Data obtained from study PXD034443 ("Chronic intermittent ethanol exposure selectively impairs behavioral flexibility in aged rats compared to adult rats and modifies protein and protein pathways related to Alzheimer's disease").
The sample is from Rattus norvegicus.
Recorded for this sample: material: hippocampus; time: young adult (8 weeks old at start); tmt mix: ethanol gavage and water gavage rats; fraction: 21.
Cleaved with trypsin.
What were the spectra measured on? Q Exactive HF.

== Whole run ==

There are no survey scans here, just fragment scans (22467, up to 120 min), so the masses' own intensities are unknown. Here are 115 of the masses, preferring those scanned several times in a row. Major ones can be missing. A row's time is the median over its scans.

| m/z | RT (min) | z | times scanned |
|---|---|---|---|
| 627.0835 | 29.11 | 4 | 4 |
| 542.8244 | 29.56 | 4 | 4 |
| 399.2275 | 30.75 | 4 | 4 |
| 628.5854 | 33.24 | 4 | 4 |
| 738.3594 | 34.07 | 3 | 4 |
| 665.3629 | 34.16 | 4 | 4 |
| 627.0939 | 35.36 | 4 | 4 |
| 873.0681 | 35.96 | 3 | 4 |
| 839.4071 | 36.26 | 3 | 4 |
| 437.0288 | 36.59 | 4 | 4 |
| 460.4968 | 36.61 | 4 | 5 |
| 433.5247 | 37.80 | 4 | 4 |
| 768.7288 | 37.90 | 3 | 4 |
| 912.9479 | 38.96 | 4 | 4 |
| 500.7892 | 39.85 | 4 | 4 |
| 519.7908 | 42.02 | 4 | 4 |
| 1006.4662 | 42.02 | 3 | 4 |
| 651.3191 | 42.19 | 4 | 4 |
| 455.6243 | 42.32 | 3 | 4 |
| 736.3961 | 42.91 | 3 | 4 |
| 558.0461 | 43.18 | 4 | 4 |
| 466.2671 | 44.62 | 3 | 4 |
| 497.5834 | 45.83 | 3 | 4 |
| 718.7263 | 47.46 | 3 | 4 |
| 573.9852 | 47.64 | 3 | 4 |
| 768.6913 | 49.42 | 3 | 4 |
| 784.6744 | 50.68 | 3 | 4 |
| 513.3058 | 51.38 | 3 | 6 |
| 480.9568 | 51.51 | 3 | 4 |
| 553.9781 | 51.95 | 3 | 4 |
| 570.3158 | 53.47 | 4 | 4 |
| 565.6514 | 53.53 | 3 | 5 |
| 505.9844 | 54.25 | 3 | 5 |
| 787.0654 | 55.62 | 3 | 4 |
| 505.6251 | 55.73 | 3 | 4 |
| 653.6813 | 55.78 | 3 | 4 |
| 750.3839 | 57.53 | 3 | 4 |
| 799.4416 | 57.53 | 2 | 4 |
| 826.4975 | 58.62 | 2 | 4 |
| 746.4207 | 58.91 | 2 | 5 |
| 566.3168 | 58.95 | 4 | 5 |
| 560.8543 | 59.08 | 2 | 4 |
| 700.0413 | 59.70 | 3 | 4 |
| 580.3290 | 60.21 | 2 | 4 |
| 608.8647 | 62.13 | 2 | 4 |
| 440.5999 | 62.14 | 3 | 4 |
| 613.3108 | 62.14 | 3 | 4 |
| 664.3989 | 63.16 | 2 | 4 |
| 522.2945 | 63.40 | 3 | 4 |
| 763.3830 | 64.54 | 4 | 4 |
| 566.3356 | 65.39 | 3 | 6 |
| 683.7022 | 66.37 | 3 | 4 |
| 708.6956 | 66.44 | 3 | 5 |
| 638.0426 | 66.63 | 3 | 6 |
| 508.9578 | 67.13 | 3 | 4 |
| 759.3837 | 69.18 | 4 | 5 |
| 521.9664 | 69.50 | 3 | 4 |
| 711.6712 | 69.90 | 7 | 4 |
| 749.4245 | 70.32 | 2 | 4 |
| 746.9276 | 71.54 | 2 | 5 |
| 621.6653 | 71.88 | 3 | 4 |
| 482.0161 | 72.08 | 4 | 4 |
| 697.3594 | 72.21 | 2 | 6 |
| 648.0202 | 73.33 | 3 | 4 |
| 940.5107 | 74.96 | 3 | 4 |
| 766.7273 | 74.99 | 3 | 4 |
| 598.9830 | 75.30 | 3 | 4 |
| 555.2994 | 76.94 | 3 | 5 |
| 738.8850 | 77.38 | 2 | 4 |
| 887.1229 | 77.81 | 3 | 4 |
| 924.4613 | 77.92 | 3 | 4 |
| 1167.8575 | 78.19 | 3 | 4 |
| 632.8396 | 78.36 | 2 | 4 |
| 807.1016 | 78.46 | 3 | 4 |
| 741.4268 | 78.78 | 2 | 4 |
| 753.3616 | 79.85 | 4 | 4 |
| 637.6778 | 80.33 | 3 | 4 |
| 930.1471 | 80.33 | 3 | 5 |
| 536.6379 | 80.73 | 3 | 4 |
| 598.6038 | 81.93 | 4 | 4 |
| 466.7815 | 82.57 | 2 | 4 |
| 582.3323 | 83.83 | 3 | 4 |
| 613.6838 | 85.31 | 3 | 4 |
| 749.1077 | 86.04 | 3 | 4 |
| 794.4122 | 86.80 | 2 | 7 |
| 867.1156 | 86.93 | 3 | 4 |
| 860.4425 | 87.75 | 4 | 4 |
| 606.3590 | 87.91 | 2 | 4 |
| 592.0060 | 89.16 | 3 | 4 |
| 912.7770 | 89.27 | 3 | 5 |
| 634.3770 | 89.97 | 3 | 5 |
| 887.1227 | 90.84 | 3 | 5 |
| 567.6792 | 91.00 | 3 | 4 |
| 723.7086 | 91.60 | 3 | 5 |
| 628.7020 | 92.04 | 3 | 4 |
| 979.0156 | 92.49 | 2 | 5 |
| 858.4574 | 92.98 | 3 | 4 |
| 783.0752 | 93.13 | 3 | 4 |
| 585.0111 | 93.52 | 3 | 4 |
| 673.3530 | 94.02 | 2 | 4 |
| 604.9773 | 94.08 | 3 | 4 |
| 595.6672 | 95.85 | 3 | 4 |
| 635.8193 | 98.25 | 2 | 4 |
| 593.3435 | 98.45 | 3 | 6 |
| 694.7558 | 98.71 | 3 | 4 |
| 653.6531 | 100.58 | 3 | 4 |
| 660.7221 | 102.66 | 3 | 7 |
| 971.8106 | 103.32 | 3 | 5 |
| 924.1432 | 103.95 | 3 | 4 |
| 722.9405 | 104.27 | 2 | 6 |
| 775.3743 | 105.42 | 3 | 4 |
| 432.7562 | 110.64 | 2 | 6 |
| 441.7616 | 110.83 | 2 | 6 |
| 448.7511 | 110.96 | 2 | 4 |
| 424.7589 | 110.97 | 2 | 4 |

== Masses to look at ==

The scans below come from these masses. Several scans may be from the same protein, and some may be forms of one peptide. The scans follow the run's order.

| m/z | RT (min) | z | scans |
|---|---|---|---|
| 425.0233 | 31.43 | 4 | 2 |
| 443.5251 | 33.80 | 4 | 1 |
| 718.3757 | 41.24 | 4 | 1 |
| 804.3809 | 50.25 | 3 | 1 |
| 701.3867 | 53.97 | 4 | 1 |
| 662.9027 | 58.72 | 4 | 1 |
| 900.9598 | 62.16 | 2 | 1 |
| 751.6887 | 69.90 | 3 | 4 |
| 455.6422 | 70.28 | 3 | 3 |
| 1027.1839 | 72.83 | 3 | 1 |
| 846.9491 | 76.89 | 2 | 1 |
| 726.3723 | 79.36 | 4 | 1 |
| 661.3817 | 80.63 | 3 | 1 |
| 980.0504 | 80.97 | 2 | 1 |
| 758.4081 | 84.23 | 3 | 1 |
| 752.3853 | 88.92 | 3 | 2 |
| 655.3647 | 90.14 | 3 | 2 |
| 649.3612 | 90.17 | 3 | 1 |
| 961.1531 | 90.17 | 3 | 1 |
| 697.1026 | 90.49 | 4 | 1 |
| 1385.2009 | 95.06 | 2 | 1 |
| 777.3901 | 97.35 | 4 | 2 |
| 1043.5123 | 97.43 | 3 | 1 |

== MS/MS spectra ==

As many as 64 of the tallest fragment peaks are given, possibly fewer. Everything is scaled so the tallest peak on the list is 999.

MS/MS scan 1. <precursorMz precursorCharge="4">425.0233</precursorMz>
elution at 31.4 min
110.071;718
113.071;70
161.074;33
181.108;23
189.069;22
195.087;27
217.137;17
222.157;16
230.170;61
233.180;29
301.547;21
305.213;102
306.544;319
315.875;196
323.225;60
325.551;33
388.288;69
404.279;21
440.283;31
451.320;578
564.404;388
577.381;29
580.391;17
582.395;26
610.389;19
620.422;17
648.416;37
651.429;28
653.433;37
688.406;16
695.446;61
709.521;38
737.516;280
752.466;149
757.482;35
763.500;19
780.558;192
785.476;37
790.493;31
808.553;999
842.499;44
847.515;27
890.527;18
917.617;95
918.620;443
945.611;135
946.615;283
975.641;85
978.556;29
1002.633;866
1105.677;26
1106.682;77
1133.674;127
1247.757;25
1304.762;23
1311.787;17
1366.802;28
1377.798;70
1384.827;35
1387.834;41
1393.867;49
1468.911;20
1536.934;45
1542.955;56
Best match: [TMTpro]-K[TMTpro]AHGMLK[TMTpro]
Certainty: 99%
Assignments:
110.071: imm. H
161.074: internal GM-CO
189.069: internal GM
195.087: internal HG
305.213: tag ion
315.875: b3³⁺
451.320: y1
564.404: y2
695.446: y3
709.521: a1
737.516: b1
752.466: y4
780.558: a2
808.553: b2
917.617: a3
945.611: b3
1002.633: b4
1105.677: a5
1133.674: b5

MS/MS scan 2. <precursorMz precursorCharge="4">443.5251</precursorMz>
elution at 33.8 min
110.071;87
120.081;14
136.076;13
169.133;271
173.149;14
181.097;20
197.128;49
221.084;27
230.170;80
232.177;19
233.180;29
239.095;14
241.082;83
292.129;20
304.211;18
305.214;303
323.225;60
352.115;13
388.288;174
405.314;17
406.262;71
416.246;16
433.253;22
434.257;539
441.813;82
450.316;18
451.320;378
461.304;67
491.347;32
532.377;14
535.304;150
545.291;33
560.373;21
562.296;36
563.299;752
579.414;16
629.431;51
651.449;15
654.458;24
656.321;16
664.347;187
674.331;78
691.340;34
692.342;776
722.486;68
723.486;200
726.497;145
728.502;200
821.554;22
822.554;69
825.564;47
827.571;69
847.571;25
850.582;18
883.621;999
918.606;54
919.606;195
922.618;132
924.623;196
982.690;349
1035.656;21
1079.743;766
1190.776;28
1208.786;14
Best match: [TMTpro]-EEEPVK[TMTpro]K[TMTpro]
Certainty: 99%
Assignments:
169.133: internal PV-CO
197.128: internal PV
305.214: tag ion
406.262: a1
434.257: b1
451.320: y1
532.377: internal VK[TMTpro]
535.304: a2
545.291: b2-H2O
563.299: b2
629.431: internal PVK[TMTpro]
664.347: a3
674.331: b3-H2O
692.342: b3
883.621: y2
982.690: y3
1079.743: y4
1190.776: y5-H2O
1208.786: y5

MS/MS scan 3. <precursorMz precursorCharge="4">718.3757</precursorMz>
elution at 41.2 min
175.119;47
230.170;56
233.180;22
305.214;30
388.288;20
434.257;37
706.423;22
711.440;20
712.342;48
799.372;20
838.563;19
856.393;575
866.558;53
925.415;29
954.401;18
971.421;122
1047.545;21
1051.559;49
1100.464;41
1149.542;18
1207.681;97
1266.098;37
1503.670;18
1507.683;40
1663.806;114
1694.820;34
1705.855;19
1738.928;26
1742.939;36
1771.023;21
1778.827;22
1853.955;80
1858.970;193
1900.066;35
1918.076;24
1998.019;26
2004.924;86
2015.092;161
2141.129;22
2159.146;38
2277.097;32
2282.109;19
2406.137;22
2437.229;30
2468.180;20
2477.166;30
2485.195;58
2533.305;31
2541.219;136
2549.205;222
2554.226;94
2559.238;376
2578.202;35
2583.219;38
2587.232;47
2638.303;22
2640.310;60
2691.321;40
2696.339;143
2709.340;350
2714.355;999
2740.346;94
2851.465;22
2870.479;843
Best match: [TMTpro]-EK[TMTpro]PEDMK[TMTpro]EN[Deamidated]GSPYNYR
Certainty: 99%
Assignments:
175.119: y1
305.214: tag ion
434.257: b1
712.342: y5
799.372: y6
838.563: a2
856.393: y7
866.558: b2
954.401: y8-NH3
971.421: y8
1100.464: y9
1207.681: b5
1663.806: y11
1771.023: b7
1778.827: y12
1900.066: b8
2004.924: y14
2015.092: b9
2141.129: b11-H2O
2159.146: b11
2437.229: y15
2533.305: b14
2870.479: parent

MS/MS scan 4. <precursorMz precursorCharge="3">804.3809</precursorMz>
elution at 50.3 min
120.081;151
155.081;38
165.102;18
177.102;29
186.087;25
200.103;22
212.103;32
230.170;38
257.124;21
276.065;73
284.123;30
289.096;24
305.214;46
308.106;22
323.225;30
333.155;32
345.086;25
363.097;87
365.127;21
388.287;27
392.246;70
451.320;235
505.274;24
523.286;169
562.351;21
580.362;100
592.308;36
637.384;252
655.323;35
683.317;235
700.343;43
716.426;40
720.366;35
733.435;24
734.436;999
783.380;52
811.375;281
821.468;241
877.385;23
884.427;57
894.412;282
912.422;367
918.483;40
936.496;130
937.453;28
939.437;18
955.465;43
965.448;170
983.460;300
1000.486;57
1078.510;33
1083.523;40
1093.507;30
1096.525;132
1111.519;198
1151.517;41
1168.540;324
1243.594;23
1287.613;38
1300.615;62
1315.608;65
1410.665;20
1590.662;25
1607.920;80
Best match: [TMTpro]-SMC[Carbamidomethyl]QTAQGFC[Carbamidomethyl]DSPGEK[TMTpro]
Certainty: 99%
Assignments:
120.081: imm. F
155.081: internal PG
186.087: internal QG
200.103: internal AQ
257.124: internal AQG
276.065: internal C[Carbamidomethyl]D
284.123: internal PGE
289.096: internal C[Carbamidomethyl]Q
305.214: tag ion
308.106: internal FC[Carbamidomethyl]
333.155: internal QGF
345.086: internal C[Carbamidomethyl]DS-H2O
363.097: internal C[Carbamidomethyl]DS
365.127: internal GFC[Carbamidomethyl]
392.246: b1
451.320: y1
505.274: b2-H2O
523.286: b2
562.351: y2-H2O
580.362: y2
637.384: y3
655.323: a3
683.317: b3
716.426: y4-H2O
734.436: y4
783.380: a4
811.375: b4
821.468: y5
884.427: a5
894.412: b5-H2O
912.422: b5
918.483: y6-H2O
936.496: y6
955.465: a6
965.448: b6-H2O
983.460: b6
1078.510: y7-H2O
1083.523: a7
1093.507: b7-H2O
1096.525: y7
1111.519: b7
1151.517: b8-NH3
1168.540: b8
1243.594: y8
1287.613: a9
1300.615: y9
1315.608: b9
1410.665: y10-H2O
1590.662: b11

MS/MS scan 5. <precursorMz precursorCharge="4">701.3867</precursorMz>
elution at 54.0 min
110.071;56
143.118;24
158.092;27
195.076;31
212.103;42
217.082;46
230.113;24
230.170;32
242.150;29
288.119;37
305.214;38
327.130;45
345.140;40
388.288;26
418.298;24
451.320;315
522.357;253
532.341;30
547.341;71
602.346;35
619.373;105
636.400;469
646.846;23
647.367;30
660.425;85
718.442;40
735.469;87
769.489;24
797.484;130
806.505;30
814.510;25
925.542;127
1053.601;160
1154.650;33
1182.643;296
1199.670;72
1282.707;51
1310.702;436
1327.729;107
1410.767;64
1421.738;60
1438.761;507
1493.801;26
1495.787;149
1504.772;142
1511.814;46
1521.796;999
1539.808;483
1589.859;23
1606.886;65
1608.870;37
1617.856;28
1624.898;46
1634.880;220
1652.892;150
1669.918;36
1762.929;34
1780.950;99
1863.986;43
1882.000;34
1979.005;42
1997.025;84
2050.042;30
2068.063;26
Best match: [TMTpro]-LELHQQEQQTLQTDAVNAK[TMTpro]
Certainty: 99%
Assignments:
110.071: imm. H
212.103: internal QT-H2O
217.082: internal TD
230.113: internal QT
242.150: internal LQ
288.119: internal TDA
305.214: tag ion
327.130: internal QTD-H2O
345.140: internal QTD
418.298: b1
451.320: y1
522.357: y2
547.341: b2
619.373: y3-NH3
636.400: y3
646.846: b8-H2O²⁺
660.425: b3
718.442: y4-NH3
735.469: y4
769.489: a4
797.484: b4
806.505: y5
925.542: b5
1053.601: b6
1154.650: a7
1182.643: b7
1282.707: a8
1310.702: b8
1410.767: a9
1421.738: b9-NH3
1438.761: b9
1511.814: a10
1521.796: b10-H2O
1539.808: b10
1624.898: a11
1634.880: b11-H2O
1652.892: b11
1762.929: b12-H2O
1780.950: b12
1863.986: b13-H2O
1882.000: b13
1979.005: b14-H2O
1997.025: b14
2050.042: b15-H2O
2068.063: b15

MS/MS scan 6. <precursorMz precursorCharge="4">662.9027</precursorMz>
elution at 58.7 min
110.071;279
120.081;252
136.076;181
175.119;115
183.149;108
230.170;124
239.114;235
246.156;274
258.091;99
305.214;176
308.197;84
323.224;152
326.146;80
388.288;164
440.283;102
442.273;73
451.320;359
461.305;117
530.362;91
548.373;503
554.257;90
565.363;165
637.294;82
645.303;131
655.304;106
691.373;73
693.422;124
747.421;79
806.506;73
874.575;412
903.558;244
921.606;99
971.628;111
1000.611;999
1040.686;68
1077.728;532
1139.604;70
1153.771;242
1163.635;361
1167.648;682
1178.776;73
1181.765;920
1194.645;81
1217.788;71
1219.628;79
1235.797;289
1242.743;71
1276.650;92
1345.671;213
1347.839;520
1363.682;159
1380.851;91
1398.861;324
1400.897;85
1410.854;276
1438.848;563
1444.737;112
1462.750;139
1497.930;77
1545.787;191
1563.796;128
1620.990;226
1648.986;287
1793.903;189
Best match: [TMTpro]-HK[TMTpro]PPLPC[Carbamidomethyl]PLPPLQNK[TMTpro]
Certainty: 99%
Assignments:
110.071: imm. H
305.214: tag ion
308.197: internal PPL
442.273: b1
451.320: y1
565.363: y2
693.422: y3
806.506: y4
874.575: b2
903.558: y5
971.628: b3
1000.611: y6
1153.771: a5
1181.765: b5
1410.854: a7
1438.848: b7
1620.990: a9
1648.986: b9

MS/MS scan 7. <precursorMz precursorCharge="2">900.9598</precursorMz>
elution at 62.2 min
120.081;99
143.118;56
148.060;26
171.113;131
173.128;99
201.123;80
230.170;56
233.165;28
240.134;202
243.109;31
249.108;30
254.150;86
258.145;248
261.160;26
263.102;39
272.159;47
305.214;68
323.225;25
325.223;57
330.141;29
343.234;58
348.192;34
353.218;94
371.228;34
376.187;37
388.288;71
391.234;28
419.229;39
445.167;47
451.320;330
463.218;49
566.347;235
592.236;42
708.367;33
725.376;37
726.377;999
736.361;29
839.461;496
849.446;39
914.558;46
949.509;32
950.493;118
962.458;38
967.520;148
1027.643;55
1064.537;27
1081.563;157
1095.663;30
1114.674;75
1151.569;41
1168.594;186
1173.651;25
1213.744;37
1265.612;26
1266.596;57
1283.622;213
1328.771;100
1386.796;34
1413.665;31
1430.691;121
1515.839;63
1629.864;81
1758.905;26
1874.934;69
Best match: VASLFDSNQIC[Carbamidomethyl]DK[TMTpro]
Certainty: 99%
Assignments:
120.081: imm. F
143.118: a2
171.113: b2
173.128: internal SL-CO
201.123: internal SL
233.165: internal LF-CO
240.134: b3-H2O
243.109: internal NQ
254.150: internal ASL-H2O
258.145: b3
261.160: internal LF
263.102: internal FD
272.159: internal ASL
305.214: tag ion
330.141: internal SNQ
343.234: a4
348.192: internal SLF
353.218: b4-H2O
371.228: b4
376.187: internal LFD
419.229: internal ASLF
445.167: internal DSNQ
451.320: y1
463.218: internal SLFD
566.347: y2
708.367: y3-H2O
726.377: y3
839.461: y4
949.509: y5-H2O
950.493: y5-NH3
962.458: b9
967.520: y5
1064.537: y6-NH3
1081.563: y6
1151.569: y7-NH3
1168.594: y7
1265.612: y8-H2O
1266.596: y8-NH3
1283.622: y8
1413.665: y9-NH3
1430.691: y9

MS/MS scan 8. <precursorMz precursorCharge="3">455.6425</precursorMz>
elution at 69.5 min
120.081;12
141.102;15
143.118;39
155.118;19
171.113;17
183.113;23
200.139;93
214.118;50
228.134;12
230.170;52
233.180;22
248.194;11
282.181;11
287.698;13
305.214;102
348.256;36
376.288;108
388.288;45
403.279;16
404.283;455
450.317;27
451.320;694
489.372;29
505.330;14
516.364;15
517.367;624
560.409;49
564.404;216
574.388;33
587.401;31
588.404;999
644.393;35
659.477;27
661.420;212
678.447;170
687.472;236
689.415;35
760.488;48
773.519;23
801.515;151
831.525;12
Best match: [TMTpro]-VIAVNLK[TMTpro]
Certainty: 99%
Assignments:
143.118: internal AV-CO
171.113: internal AV
200.139: internal NL-CO
214.118: internal VN
228.134: internal NL
305.214: tag ion
376.288: a1
404.283: b1
451.320: y1
489.372: a2
517.367: b2
560.409: a3
564.404: y2
588.404: b3
659.477: a4
661.420: y3-NH3
678.447: y3
687.472: b4
760.488: y4-NH3
773.519: a5
801.515: b5
831.525: y5-NH3

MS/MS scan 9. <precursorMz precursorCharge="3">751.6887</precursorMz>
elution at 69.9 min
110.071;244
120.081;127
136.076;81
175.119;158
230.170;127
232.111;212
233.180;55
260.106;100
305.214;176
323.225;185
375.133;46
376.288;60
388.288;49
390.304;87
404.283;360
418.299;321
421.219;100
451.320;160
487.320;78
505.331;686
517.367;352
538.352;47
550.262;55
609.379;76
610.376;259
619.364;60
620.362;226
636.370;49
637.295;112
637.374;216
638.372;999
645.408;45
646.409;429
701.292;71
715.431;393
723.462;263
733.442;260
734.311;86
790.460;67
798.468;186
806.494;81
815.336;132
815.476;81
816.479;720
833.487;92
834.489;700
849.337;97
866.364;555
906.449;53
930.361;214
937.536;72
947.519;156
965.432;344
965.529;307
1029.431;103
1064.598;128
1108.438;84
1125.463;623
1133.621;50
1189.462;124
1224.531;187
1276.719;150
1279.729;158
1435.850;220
Best match: [TMTpro]-VLESTMVC[Carbamidomethyl]VDNSEYM[Oxidation]R
Certainty: 99%
Assignments:
136.076: imm. Y
175.119: y1
305.214: tag ion
375.133: internal C[Carbamidomethyl]VD
376.288: a1
404.283: b1
421.219: y3-CH4SO
517.367: b2
550.262: y4-CH4SO
637.295: y5-CH4SO
646.409: b3
701.292: y5
715.431: b4-H2O
733.442: b4
806.494: a5
815.336: y6
816.479: b5-H2O
834.489: b5
866.364: y7-CH4SO
930.361: y7
937.536: a6
947.519: b6-H2O
965.432: y8-CH4SO
965.529: b6
1029.431: y8
1064.598: b7
1125.463: y9-CH4SO
1189.462: y9
1224.531: y10-CH4SO

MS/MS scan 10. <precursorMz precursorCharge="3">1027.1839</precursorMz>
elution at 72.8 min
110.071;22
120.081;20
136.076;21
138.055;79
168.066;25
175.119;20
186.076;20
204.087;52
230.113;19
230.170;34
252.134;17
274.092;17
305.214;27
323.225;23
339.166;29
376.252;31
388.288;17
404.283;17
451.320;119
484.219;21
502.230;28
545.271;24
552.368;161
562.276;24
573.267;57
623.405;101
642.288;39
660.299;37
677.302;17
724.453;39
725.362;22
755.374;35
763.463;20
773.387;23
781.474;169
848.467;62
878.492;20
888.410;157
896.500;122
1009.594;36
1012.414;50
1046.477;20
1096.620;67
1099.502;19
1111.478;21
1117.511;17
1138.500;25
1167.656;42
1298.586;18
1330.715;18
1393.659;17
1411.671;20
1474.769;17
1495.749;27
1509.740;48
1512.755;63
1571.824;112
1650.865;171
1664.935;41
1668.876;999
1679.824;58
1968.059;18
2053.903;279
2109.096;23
Best match: VSSSSGSTAFSSAAALPPGSYASLDGTATK[TMTpro]
Certainty: 90%
Assignments:
120.081: imm. F
136.076: imm. Y
230.113: internal SAA
252.134: internal PPG
305.214: tag ion
339.166: internal PPGS
451.320: y1
502.230: internal PPGSY
552.368: y2
573.267: internal PPGSYA
623.405: y3
724.453: y4
763.463: y5-H2O
781.474: y5
878.492: y6-H2O
896.500: y6
1009.594: y7
1096.620: y8
1138.500: b13-H2O
1167.656: y9
1298.586: b15
1330.715: y10
1393.659: b16-H2O
1411.671: b16
1474.769: y12
1571.824: y13
1650.865: y14-H2O
1668.876: y14

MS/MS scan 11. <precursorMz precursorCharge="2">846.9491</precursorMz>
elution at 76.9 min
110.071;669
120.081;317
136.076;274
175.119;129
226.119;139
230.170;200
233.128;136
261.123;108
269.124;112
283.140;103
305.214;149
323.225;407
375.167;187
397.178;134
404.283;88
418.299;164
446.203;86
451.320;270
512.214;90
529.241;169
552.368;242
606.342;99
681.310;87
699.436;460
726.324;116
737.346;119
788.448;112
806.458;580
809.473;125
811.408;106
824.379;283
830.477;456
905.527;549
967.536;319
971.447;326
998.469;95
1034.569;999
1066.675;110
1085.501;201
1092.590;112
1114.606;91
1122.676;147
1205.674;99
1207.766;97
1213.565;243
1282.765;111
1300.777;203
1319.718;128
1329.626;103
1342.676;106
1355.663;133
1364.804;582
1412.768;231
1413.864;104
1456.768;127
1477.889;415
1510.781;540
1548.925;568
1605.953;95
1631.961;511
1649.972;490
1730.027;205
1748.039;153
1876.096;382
Best match: [TMTpro]-IVYEGPELNHAF
Certainty: 45%
Assignments:
110.071: imm. H
120.081: imm. F
136.076: imm. Y
305.214: tag ion
418.299: b1
809.473: b4
1092.590: b7
1205.674: b8
1319.718: b9
1456.768: b10
1510.781: b11-NH3

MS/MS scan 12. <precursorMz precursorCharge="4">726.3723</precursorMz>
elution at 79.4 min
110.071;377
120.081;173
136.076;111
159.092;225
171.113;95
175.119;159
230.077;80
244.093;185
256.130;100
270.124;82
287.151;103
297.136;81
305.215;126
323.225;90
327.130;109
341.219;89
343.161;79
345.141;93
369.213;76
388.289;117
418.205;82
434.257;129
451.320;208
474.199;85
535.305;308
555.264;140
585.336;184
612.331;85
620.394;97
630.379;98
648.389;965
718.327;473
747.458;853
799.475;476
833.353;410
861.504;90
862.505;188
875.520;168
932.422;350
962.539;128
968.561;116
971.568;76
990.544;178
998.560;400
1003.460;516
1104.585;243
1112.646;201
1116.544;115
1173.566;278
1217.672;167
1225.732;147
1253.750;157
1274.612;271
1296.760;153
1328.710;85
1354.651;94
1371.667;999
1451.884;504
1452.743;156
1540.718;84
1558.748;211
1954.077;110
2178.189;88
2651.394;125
Best match: [TMTpro]-ETLVQDNIQWPTGLAVDYHNER
Certainty: 99%
Assignments:
110.071: imm. H
136.076: imm. Y
159.092: imm. W
171.113: internal GL
175.119: y1
230.077: internal DN
244.093: internal QD
256.130: internal PTG
305.215: tag ion
341.219: internal LVQ
343.161: internal VQD
369.213: internal PTGL
418.205: y3
434.257: b1
535.305: b2
555.264: y4
620.394: a3
630.379: b3-H2O
648.389: b3
718.327: y5
747.458: b4
833.353: y6
875.520: b5
932.422: y7
990.544: b6
1003.460: y8
1104.585: b7
1116.544: y9
1173.566: y10
1217.672: b8
1274.612: y11
1328.710: b9-NH3
1354.651: y12-NH3
1371.667: y12
1540.718: y13-NH3

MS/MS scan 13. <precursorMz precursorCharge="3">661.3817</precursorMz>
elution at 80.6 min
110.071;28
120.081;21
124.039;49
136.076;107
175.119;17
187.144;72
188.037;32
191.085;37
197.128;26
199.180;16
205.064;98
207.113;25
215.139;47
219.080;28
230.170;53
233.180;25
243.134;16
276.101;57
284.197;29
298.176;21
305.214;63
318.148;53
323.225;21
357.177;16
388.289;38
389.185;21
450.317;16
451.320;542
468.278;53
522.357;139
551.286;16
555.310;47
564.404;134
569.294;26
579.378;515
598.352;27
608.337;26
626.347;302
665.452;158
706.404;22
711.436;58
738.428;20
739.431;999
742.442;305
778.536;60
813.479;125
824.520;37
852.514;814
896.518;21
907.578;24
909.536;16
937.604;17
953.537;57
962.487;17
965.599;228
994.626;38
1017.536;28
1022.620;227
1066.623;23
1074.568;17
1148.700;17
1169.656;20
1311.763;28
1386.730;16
Best match: [TMTpro]-YSALILGM[Oxidation]AYGAK[TMTpro]
Certainty: 99%
Assignments:
136.076: imm. Y
191.085: internal M[Oxidation]A-CO
205.064: internal GM[Oxidation]
219.080: internal M[Oxidation]A
276.101: internal GM[Oxidation]A
284.197: internal ILG
305.214: tag ion
318.148: internal LGM[Oxidation]
389.185: internal LGM[Oxidation]A
451.320: y1
468.278: b1
522.357: y2
555.310: b2
579.378: y3
598.352: a3
608.337: b3-H2O
626.347: b3
711.436: a4
739.431: b4
742.442: y4
813.479: y5
824.520: a5
852.514: b5
896.518: y6-CH4SO
937.604: a6
953.537: y7-CH4SO
965.599: b6
994.626: a7
1017.536: y7
1022.620: b7
1066.623: y8-CH4SO
1169.656: b8

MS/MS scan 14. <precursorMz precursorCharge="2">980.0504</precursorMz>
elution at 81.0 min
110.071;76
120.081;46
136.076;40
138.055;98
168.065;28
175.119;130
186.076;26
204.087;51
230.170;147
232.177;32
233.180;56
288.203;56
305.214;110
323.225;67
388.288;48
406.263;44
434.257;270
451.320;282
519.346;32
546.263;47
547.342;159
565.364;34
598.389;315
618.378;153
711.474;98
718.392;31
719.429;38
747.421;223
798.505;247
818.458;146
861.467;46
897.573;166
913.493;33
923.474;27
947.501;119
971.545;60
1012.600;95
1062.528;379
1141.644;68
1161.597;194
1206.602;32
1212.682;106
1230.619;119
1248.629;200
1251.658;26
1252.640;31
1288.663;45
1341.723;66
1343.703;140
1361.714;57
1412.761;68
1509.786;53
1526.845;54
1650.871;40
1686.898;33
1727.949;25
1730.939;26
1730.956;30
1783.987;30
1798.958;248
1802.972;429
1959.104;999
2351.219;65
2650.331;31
Best match: [TMTpro]-ELAEAEDVSIFK[TMTpro]
Certainty: 99%
Assignments:
120.081: imm. F
305.214: tag ion
406.263: a1
434.257: b1
451.320: y1
519.346: a2
547.342: b2
598.389: y2
618.378: b3
711.474: y3
719.429: a4
747.421: b4
798.505: y4
818.458: b5
897.573: y5
947.501: b6
971.545: parent-NH3²⁺
1012.600: y6
1062.528: b7
1141.644: y7
1161.597: b8
1212.682: y8
1230.619: b9-H2O
1248.629: b9
1341.723: y9
1343.703: b10-H2O
1361.714: b10
1412.761: y10
1959.104: parent

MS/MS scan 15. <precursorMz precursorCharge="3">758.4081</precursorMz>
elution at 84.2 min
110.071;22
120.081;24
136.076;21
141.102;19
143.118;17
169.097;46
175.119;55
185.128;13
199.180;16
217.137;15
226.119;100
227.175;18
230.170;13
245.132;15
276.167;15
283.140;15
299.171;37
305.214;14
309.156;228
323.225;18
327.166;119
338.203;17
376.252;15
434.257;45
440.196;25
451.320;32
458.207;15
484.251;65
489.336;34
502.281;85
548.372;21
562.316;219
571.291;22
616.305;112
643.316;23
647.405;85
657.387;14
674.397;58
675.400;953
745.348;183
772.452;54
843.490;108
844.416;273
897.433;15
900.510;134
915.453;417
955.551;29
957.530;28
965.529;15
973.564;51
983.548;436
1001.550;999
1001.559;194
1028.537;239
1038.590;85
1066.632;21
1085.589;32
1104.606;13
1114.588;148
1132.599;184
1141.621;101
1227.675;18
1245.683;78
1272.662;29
Best match: [TMTpro]-EQIPAGTMLLAVEDPQTR
Certainty: 99%
Assignments:
141.102: internal PA-CO
169.097: internal PA
175.119: y1
185.128: internal LA
199.180: internal LL-CO
217.137: internal ML-CO
226.119: internal PQ
227.175: internal LL
245.132: internal ML
276.167: y2
305.214: tag ion
309.156: internal PQT-H2O
327.166: internal PQT
434.257: b1
458.207: internal PAGTM
484.251: y4-NH3
562.316: b2
571.291: internal PAGTML
616.305: y5
647.405: a3
657.387: b3-H2O
675.400: b3
745.348: y6
772.452: b4
843.490: b5
844.416: y7
900.510: b6
915.453: y8
973.564: a7
983.548: b7-H2O
1001.559: b7
1028.537: y9
1104.606: a8
1114.588: b8-H2O
1132.599: b8
1141.621: y10
1227.675: b9-H2O
1245.683: b9
1272.662: y11

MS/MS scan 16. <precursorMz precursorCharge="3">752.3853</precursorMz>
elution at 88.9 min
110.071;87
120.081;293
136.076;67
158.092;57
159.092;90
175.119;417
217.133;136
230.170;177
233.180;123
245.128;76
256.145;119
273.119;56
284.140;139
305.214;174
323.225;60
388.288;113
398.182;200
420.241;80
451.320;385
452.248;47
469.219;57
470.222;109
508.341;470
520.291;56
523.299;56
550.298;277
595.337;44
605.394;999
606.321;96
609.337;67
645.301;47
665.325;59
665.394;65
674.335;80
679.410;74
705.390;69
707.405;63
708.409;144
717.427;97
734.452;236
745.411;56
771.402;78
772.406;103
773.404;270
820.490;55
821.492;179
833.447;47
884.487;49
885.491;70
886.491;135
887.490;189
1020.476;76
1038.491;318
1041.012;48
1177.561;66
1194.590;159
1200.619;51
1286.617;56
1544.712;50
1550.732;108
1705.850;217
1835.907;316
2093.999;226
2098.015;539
Best match: [TMTpro]-DWVQLDRPFEDFIDR
Certainty: 99%
Assignments:
120.081: imm. F
158.092: y1-NH3
159.092: imm. W
175.119: y1
273.119: y2-NH3
305.214: tag ion
420.241: b1
550.298: y4
606.321: b2
609.337: b7²⁺
665.325: y5
705.390: b3
833.447: b4
1020.476: y8-H2O
1038.491: y8
1041.012: b14²⁺
1177.561: y9-NH3
1194.590: y9
1705.850: b11
1835.907: y14

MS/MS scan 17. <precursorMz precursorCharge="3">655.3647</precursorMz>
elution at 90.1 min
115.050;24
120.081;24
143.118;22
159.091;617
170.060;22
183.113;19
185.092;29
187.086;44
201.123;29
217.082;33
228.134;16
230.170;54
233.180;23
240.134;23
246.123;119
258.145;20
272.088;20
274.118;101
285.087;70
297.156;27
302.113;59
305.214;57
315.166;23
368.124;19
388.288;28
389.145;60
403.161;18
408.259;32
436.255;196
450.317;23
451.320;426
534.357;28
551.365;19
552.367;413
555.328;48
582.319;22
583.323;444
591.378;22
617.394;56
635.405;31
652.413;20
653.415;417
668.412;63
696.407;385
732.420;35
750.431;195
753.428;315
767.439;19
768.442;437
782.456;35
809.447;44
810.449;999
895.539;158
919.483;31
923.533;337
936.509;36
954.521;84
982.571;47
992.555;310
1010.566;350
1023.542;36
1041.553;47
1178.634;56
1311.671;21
Best match: [TMTpro]-MFIGGLSWDTTK[TMTpro]
Certainty: 99%
Assignments:
115.050: internal GG
120.081: imm. F
159.091: imm. W
183.113: internal LS-H2O
201.123: internal LS
217.082: internal DT
228.134: internal IGG
240.134: internal GLS-H2O
246.123: internal SW-CO
258.145: internal GLS
274.118: internal SW
302.113: internal WD
305.214: tag ion
315.166: internal GGLS
389.145: internal SWD
403.161: internal WDT
408.259: a1
436.255: b1
451.320: y1
534.357: y2-H2O
552.367: y2
555.328: a2
583.323: b2
635.405: y3-H2O
653.415: y3
668.412: a3
696.407: b3
750.431: y4-H2O
753.428: b4
768.442: y4
782.456: a5
810.449: b5
895.539: a6
923.533: b6
936.509: y5-H2O
954.521: y5
982.571: a7
992.555: b7-H2O
1010.566: b7
1023.542: y6-H2O
1041.553: y6
1178.634: b8-H2O
1311.671: b9

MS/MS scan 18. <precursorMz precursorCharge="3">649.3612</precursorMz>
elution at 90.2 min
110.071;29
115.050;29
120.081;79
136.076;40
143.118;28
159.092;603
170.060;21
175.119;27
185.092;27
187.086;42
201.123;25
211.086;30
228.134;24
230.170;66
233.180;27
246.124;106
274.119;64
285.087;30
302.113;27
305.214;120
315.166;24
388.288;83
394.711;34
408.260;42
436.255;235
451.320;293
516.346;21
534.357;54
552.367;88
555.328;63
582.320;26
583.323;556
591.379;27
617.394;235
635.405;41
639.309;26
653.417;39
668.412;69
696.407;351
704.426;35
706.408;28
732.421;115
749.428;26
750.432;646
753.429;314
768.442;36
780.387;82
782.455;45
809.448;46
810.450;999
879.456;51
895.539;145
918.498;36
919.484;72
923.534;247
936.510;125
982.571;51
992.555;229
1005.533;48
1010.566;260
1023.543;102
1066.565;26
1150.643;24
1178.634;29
Best match: no peptide assigned

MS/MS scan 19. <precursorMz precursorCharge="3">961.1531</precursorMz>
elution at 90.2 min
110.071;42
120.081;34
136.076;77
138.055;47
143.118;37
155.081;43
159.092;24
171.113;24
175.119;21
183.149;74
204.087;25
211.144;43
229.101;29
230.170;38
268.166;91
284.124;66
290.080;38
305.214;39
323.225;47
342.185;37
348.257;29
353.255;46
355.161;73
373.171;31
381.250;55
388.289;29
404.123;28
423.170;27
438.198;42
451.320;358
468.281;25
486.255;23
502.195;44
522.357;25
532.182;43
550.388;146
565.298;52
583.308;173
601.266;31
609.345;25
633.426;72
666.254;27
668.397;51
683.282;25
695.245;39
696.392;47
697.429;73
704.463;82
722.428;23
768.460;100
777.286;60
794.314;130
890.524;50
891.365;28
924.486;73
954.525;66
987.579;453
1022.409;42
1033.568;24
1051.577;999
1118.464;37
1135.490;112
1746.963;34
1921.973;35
Best match: VYC[Carbamidomethyl]ENQPMLPIGLSDIPGEAM[Oxidation]VK[TMTpro]
Certainty: 99%
Assignments:
136.076: imm. Y
143.118: internal IG-CO
155.081: internal PG
171.113: internal IG
183.149: internal LP-CO
211.144: internal LP
229.101: internal PM
268.166: internal PIG
284.124: internal PGE
290.080: internal C[Carbamidomethyl]E
305.214: tag ion
342.185: internal PML
355.161: internal PGEA
373.171: internal GLSD
381.250: internal LPIG
404.123: internal C[Carbamidomethyl]EN
423.170: b3
451.320: y1
468.281: internal PIGLS
502.195: internal PGEAM[Oxidation]
532.182: internal C[Carbamidomethyl]ENQ
550.388: y2
583.308: internal PIGLSD
601.266: internal PGEAM[Oxidation]V
609.345: internal PMLPIG
633.426: y3-CH4SO
666.254: b5
697.429: y3
704.463: y4-CH4SO
768.460: y4
777.286: b6-NH3
794.314: b6
890.524: y6-CH4SO
891.365: b7
954.525: y6
987.579: y7-CH4SO
1022.409: b8
1033.568: y7-H2O
1051.577: y7
1118.464: b9-NH3
1135.490: b9
1746.963: y14

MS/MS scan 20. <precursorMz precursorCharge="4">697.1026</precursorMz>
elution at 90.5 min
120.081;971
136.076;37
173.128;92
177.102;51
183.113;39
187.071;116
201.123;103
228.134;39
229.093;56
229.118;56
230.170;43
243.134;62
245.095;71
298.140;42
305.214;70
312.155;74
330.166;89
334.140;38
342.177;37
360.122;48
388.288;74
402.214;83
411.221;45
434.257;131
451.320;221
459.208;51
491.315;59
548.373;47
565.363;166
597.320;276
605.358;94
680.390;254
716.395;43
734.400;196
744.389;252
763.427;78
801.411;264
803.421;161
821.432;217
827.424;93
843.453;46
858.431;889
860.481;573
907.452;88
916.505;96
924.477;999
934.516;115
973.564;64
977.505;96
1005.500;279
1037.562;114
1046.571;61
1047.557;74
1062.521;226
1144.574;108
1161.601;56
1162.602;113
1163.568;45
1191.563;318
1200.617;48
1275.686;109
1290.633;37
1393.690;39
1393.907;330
Best match: [TMTpro]-EYFGGFGEVESIELPM[Oxidation]DNK[TMTpro]
Certainty: 99%
Assignments:
120.081: imm. F
136.076: imm. Y
173.128: internal SI-CO
183.113: internal SI-H2O
187.071: internal GE
201.123: internal SI
229.118: internal EV
243.134: internal IE
245.095: internal PM[Oxidation]
305.214: tag ion
312.155: internal ESI-H2O
330.166: internal ESI
334.140: internal FGE
360.122: internal PM[Oxidation]D
434.257: b1
451.320: y1
459.208: internal ESIE
565.363: y2
597.320: b2
680.390: y3
716.395: a3
744.389: b3
763.427: y4-CH4SO
801.411: b4
827.424: y4
858.431: b5
860.481: y5-CH4SO
907.452: y5-NH3
924.477: y5
973.564: y6-CH4SO
977.505: a6
1005.500: b6
1037.562: y6
1062.521: b7
1163.568: a8
1191.563: b8
1290.633: b9

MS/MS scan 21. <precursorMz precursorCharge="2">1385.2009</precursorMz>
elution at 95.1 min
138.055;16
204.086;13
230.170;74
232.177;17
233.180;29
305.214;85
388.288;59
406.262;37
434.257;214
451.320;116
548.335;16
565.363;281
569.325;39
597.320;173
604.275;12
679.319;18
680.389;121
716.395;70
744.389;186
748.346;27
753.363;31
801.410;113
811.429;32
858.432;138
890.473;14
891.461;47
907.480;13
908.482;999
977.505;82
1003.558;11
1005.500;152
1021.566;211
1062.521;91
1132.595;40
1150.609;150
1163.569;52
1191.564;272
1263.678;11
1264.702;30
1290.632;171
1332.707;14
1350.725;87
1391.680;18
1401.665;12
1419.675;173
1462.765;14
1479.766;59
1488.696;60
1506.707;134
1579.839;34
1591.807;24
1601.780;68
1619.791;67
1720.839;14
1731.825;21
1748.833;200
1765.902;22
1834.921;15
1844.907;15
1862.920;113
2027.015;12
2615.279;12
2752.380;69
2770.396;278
Relative to scan 20, the neutral mass is about 15.99 Da lighter. The peaks in common include that scan's b5, b6, b7, b8, b9, y1, y2 and y3. Moved by the same mass: that scan's y4 to 811.429, y5 to 908.482, y6 to 1021.566.
Best match: [TMTpro]-EYFGGFGEVESIELPMDNK[TMTpro]
Certainty: 99%
Assignments:
305.214: tag ion
406.262: a1
434.257: b1
451.320: y1
548.335: y2-NH3
565.363: y2
569.325: a2
597.320: b2
680.389: y3
716.395: a3
744.389: b3
801.410: b4
811.429: y4
858.432: b5
890.473: y5-H2O
891.461: y5-NH3
908.482: y5
977.505: a6
1003.558: y6-H2O
1005.500: b6
1021.566: y6
1062.521: b7
1132.595: y7-H2O
1150.609: y7
1163.569: a8
1191.564: b8
1290.632: b9
1332.707: y9-H2O
1350.725: y9
1391.680: a10
1401.665: b10-H2O
1419.675: b10
1479.766: y10
1488.696: b11-H2O
1506.707: b11
1601.780: b12-H2O
1619.791: b12
1720.839: a13
1748.833: b13

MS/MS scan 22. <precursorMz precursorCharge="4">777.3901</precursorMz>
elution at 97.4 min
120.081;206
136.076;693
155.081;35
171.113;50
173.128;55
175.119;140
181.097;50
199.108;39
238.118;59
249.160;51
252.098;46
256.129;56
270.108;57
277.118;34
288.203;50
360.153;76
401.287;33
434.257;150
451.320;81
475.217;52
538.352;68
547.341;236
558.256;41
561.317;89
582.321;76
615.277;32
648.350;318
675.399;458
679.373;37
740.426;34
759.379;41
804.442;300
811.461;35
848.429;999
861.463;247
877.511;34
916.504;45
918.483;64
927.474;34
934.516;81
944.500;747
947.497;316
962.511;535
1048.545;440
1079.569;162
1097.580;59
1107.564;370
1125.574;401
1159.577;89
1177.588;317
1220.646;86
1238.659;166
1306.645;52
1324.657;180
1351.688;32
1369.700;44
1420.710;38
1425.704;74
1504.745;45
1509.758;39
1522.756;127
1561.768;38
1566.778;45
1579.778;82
Best match: [TMTpro]-ELQEGTYIMSAGPTFETVAESC[Carbamidomethyl]LLR
Certainty: 99%
Assignments:
120.081: imm. F
136.076: imm. Y
155.081: internal GP
171.113: internal VA
175.119: y1
181.097: internal PT-H2O
199.108: internal PT
238.118: internal GPT-H2O
256.129: internal GPT
277.118: internal FE
288.203: y2
401.287: y3
434.257: b1
475.217: internal PTFE
547.341: b2
561.317: y4
648.350: y5
675.399: b3
759.379: y6-H2O
804.442: b4
848.429: y7
861.463: b5
934.516: a6
944.500: b6-H2O
947.497: y8
962.511: b6
1048.545: y9
1097.580: a7
1107.564: b7-H2O
1125.574: b7
1159.577: y10-H2O
1177.588: y10
1220.646: b8-H2O
1238.659: b8
1306.645: y11-H2O
1324.657: y11
1351.688: b9-H2O
1369.700: b9
1425.704: y12
1504.745: y13-H2O
1509.758: b11-H2O
1522.756: y13
1561.768: y14-H2O
1566.778: b12-H2O
1579.778: y14

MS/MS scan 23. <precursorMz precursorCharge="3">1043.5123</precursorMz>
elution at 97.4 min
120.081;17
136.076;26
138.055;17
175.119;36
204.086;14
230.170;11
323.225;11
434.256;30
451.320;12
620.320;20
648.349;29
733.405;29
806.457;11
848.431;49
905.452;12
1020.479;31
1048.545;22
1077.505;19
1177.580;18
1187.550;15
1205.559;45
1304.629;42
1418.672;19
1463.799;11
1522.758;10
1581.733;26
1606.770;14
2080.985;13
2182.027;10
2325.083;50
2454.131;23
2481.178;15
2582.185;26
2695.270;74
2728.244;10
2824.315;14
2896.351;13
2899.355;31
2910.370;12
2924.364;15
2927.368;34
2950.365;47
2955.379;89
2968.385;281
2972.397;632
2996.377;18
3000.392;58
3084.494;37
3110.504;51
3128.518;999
Best match: [TMTpro]-ELQEGTYIMSAGPTFETVAESC[Carbamidomethyl]LLR + a sodium ion in place of a proton (+21.982 Da) (site open)
Certainty: 40%
Assignments:
120.081: imm. F
136.076: imm. Y
175.119: y1
434.256: b1
648.349: y5
848.431: y7
1048.545: y9
1177.580: y10
1522.758: y13
1606.770: b12
2080.985: b16
2182.027: b17
2454.131: y22
2481.178: b20
2582.185: y23
2695.270: y24
2728.244: b22
2824.315: b23-NH3
3128.518: parent

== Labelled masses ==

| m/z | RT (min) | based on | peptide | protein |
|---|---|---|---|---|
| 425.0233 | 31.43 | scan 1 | [TMTpro]-K[TMTpro]AHGMLK[TMTpro] | Vps51 |
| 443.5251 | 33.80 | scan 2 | [TMTpro]-EEEPVK[TMTpro]K[TMTpro] | Hnrnpd |
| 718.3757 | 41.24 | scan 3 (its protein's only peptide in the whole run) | [TMTpro]-EK[TMTpro]PEDMK[TMTpro]EN[Deamidated]GSPYNYR | Sipa1l1 (rests on one peptide) |
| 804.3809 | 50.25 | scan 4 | [TMTpro]-SMC[Carbamidomethyl]QTAQGFC[Carbamidomethyl]DSPGEK[TMTpro] | Vps51 |
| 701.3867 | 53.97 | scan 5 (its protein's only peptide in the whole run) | [TMTpro]-LELHQQEQQTLQTDAVNAK[TMTpro] | Tmcc3 (rests on one peptide) |
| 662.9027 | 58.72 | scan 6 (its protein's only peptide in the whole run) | [TMTpro]-HK[TMTpro]PPLPC[Carbamidomethyl]PLPPLQNK[TMTpro] | Tcf20 (rests on one peptide) |
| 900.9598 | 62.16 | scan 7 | VASLFDSNQIC[Carbamidomethyl]DK[TMTpro] | Epm2aip1 |
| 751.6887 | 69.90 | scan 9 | [TMTpro]-VLESTMVC[Carbamidomethyl]VDNSEYM[Oxidation]R | Psmd4 |
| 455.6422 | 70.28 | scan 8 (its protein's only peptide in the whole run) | [TMTpro]-VIAVNLK[TMTpro] | Hsd17b8 (rests on one peptide) |
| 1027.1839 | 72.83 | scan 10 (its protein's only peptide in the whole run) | VSSSSGSTAFSSAAALPPGSYASLDGTATK[TMTpro] | Clasp1 (rests on one peptide) |
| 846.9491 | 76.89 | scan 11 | [TMTpro]-IVYEGPELNHAF (only a guess) | Lrp1, if the peptide is right |
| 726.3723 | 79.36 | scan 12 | [TMTpro]-ETLVQDNIQWPTGLAVDYHNER | Lrp1 |
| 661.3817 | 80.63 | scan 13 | [TMTpro]-YSALILGM[Oxidation]AYGAK[TMTpro] | Atp5me |
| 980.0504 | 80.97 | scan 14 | [TMTpro]-ELAEAEDVSIFK[TMTpro] | Atp5me |
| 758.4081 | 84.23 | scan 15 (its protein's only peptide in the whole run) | [TMTpro]-EQIPAGTMLLAVEDPQTR | Fcsk (rests on one peptide) |
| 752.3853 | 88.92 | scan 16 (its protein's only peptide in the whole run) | [TMTpro]-DWVQLDRPFEDFIDR | Pld2 (rests on one peptide) |
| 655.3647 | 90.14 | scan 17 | [TMTpro]-MFIGGLSWDTTK[TMTpro] | Hnrnpd |
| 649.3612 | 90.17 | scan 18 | not assigned | - |
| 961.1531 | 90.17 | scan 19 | VYC[Carbamidomethyl]ENQPMLPIGLSDIPGEAM[Oxidation]VK[TMTpro] | Csnk2b |
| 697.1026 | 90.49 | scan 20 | [TMTpro]-EYFGGFGEVESIELPM[Oxidation]DNK[TMTpro] | Hnrnpd |
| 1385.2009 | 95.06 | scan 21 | [TMTpro]-EYFGGFGEVESIELPMDNK[TMTpro] | Hnrnpd |
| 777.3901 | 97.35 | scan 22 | [TMTpro]-ELQEGTYIMSAGPTFETVAESC[Carbamidomethyl]LLR | Pnp |
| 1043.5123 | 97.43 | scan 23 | [TMTpro]-ELQEGTYIMSAGPTFETVAESC[Carbamidomethyl]LLR with a sodium ion in place of a proton (+21.982 Da); the site is not settled (only a guess) | Pnp, if the peptide is right |

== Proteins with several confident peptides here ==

- Scans 1 and 4: 2 peptides of Vacuolar protein sorting-associated protein 51 homolog (Vps51, A6HZC7). These scans cover residues 32-38 and 500-515 of its 782 residues.
- Scans 2, 17, 20 and 21: 3 peptides of Heterogeneous nuclear ribonucleoprotein D0 (Hnrnpd, Q9JJ54). These scans cover residues 97-108, 198-216 and 230-236 of its 353 residues.
- Scans 13 and 14: 2 peptides of ATP synthase F(0) complex subunit e, mitochondrial (Atp5me, P29419). These scans cover residues 16-28 and 60-71 of its 71 residues.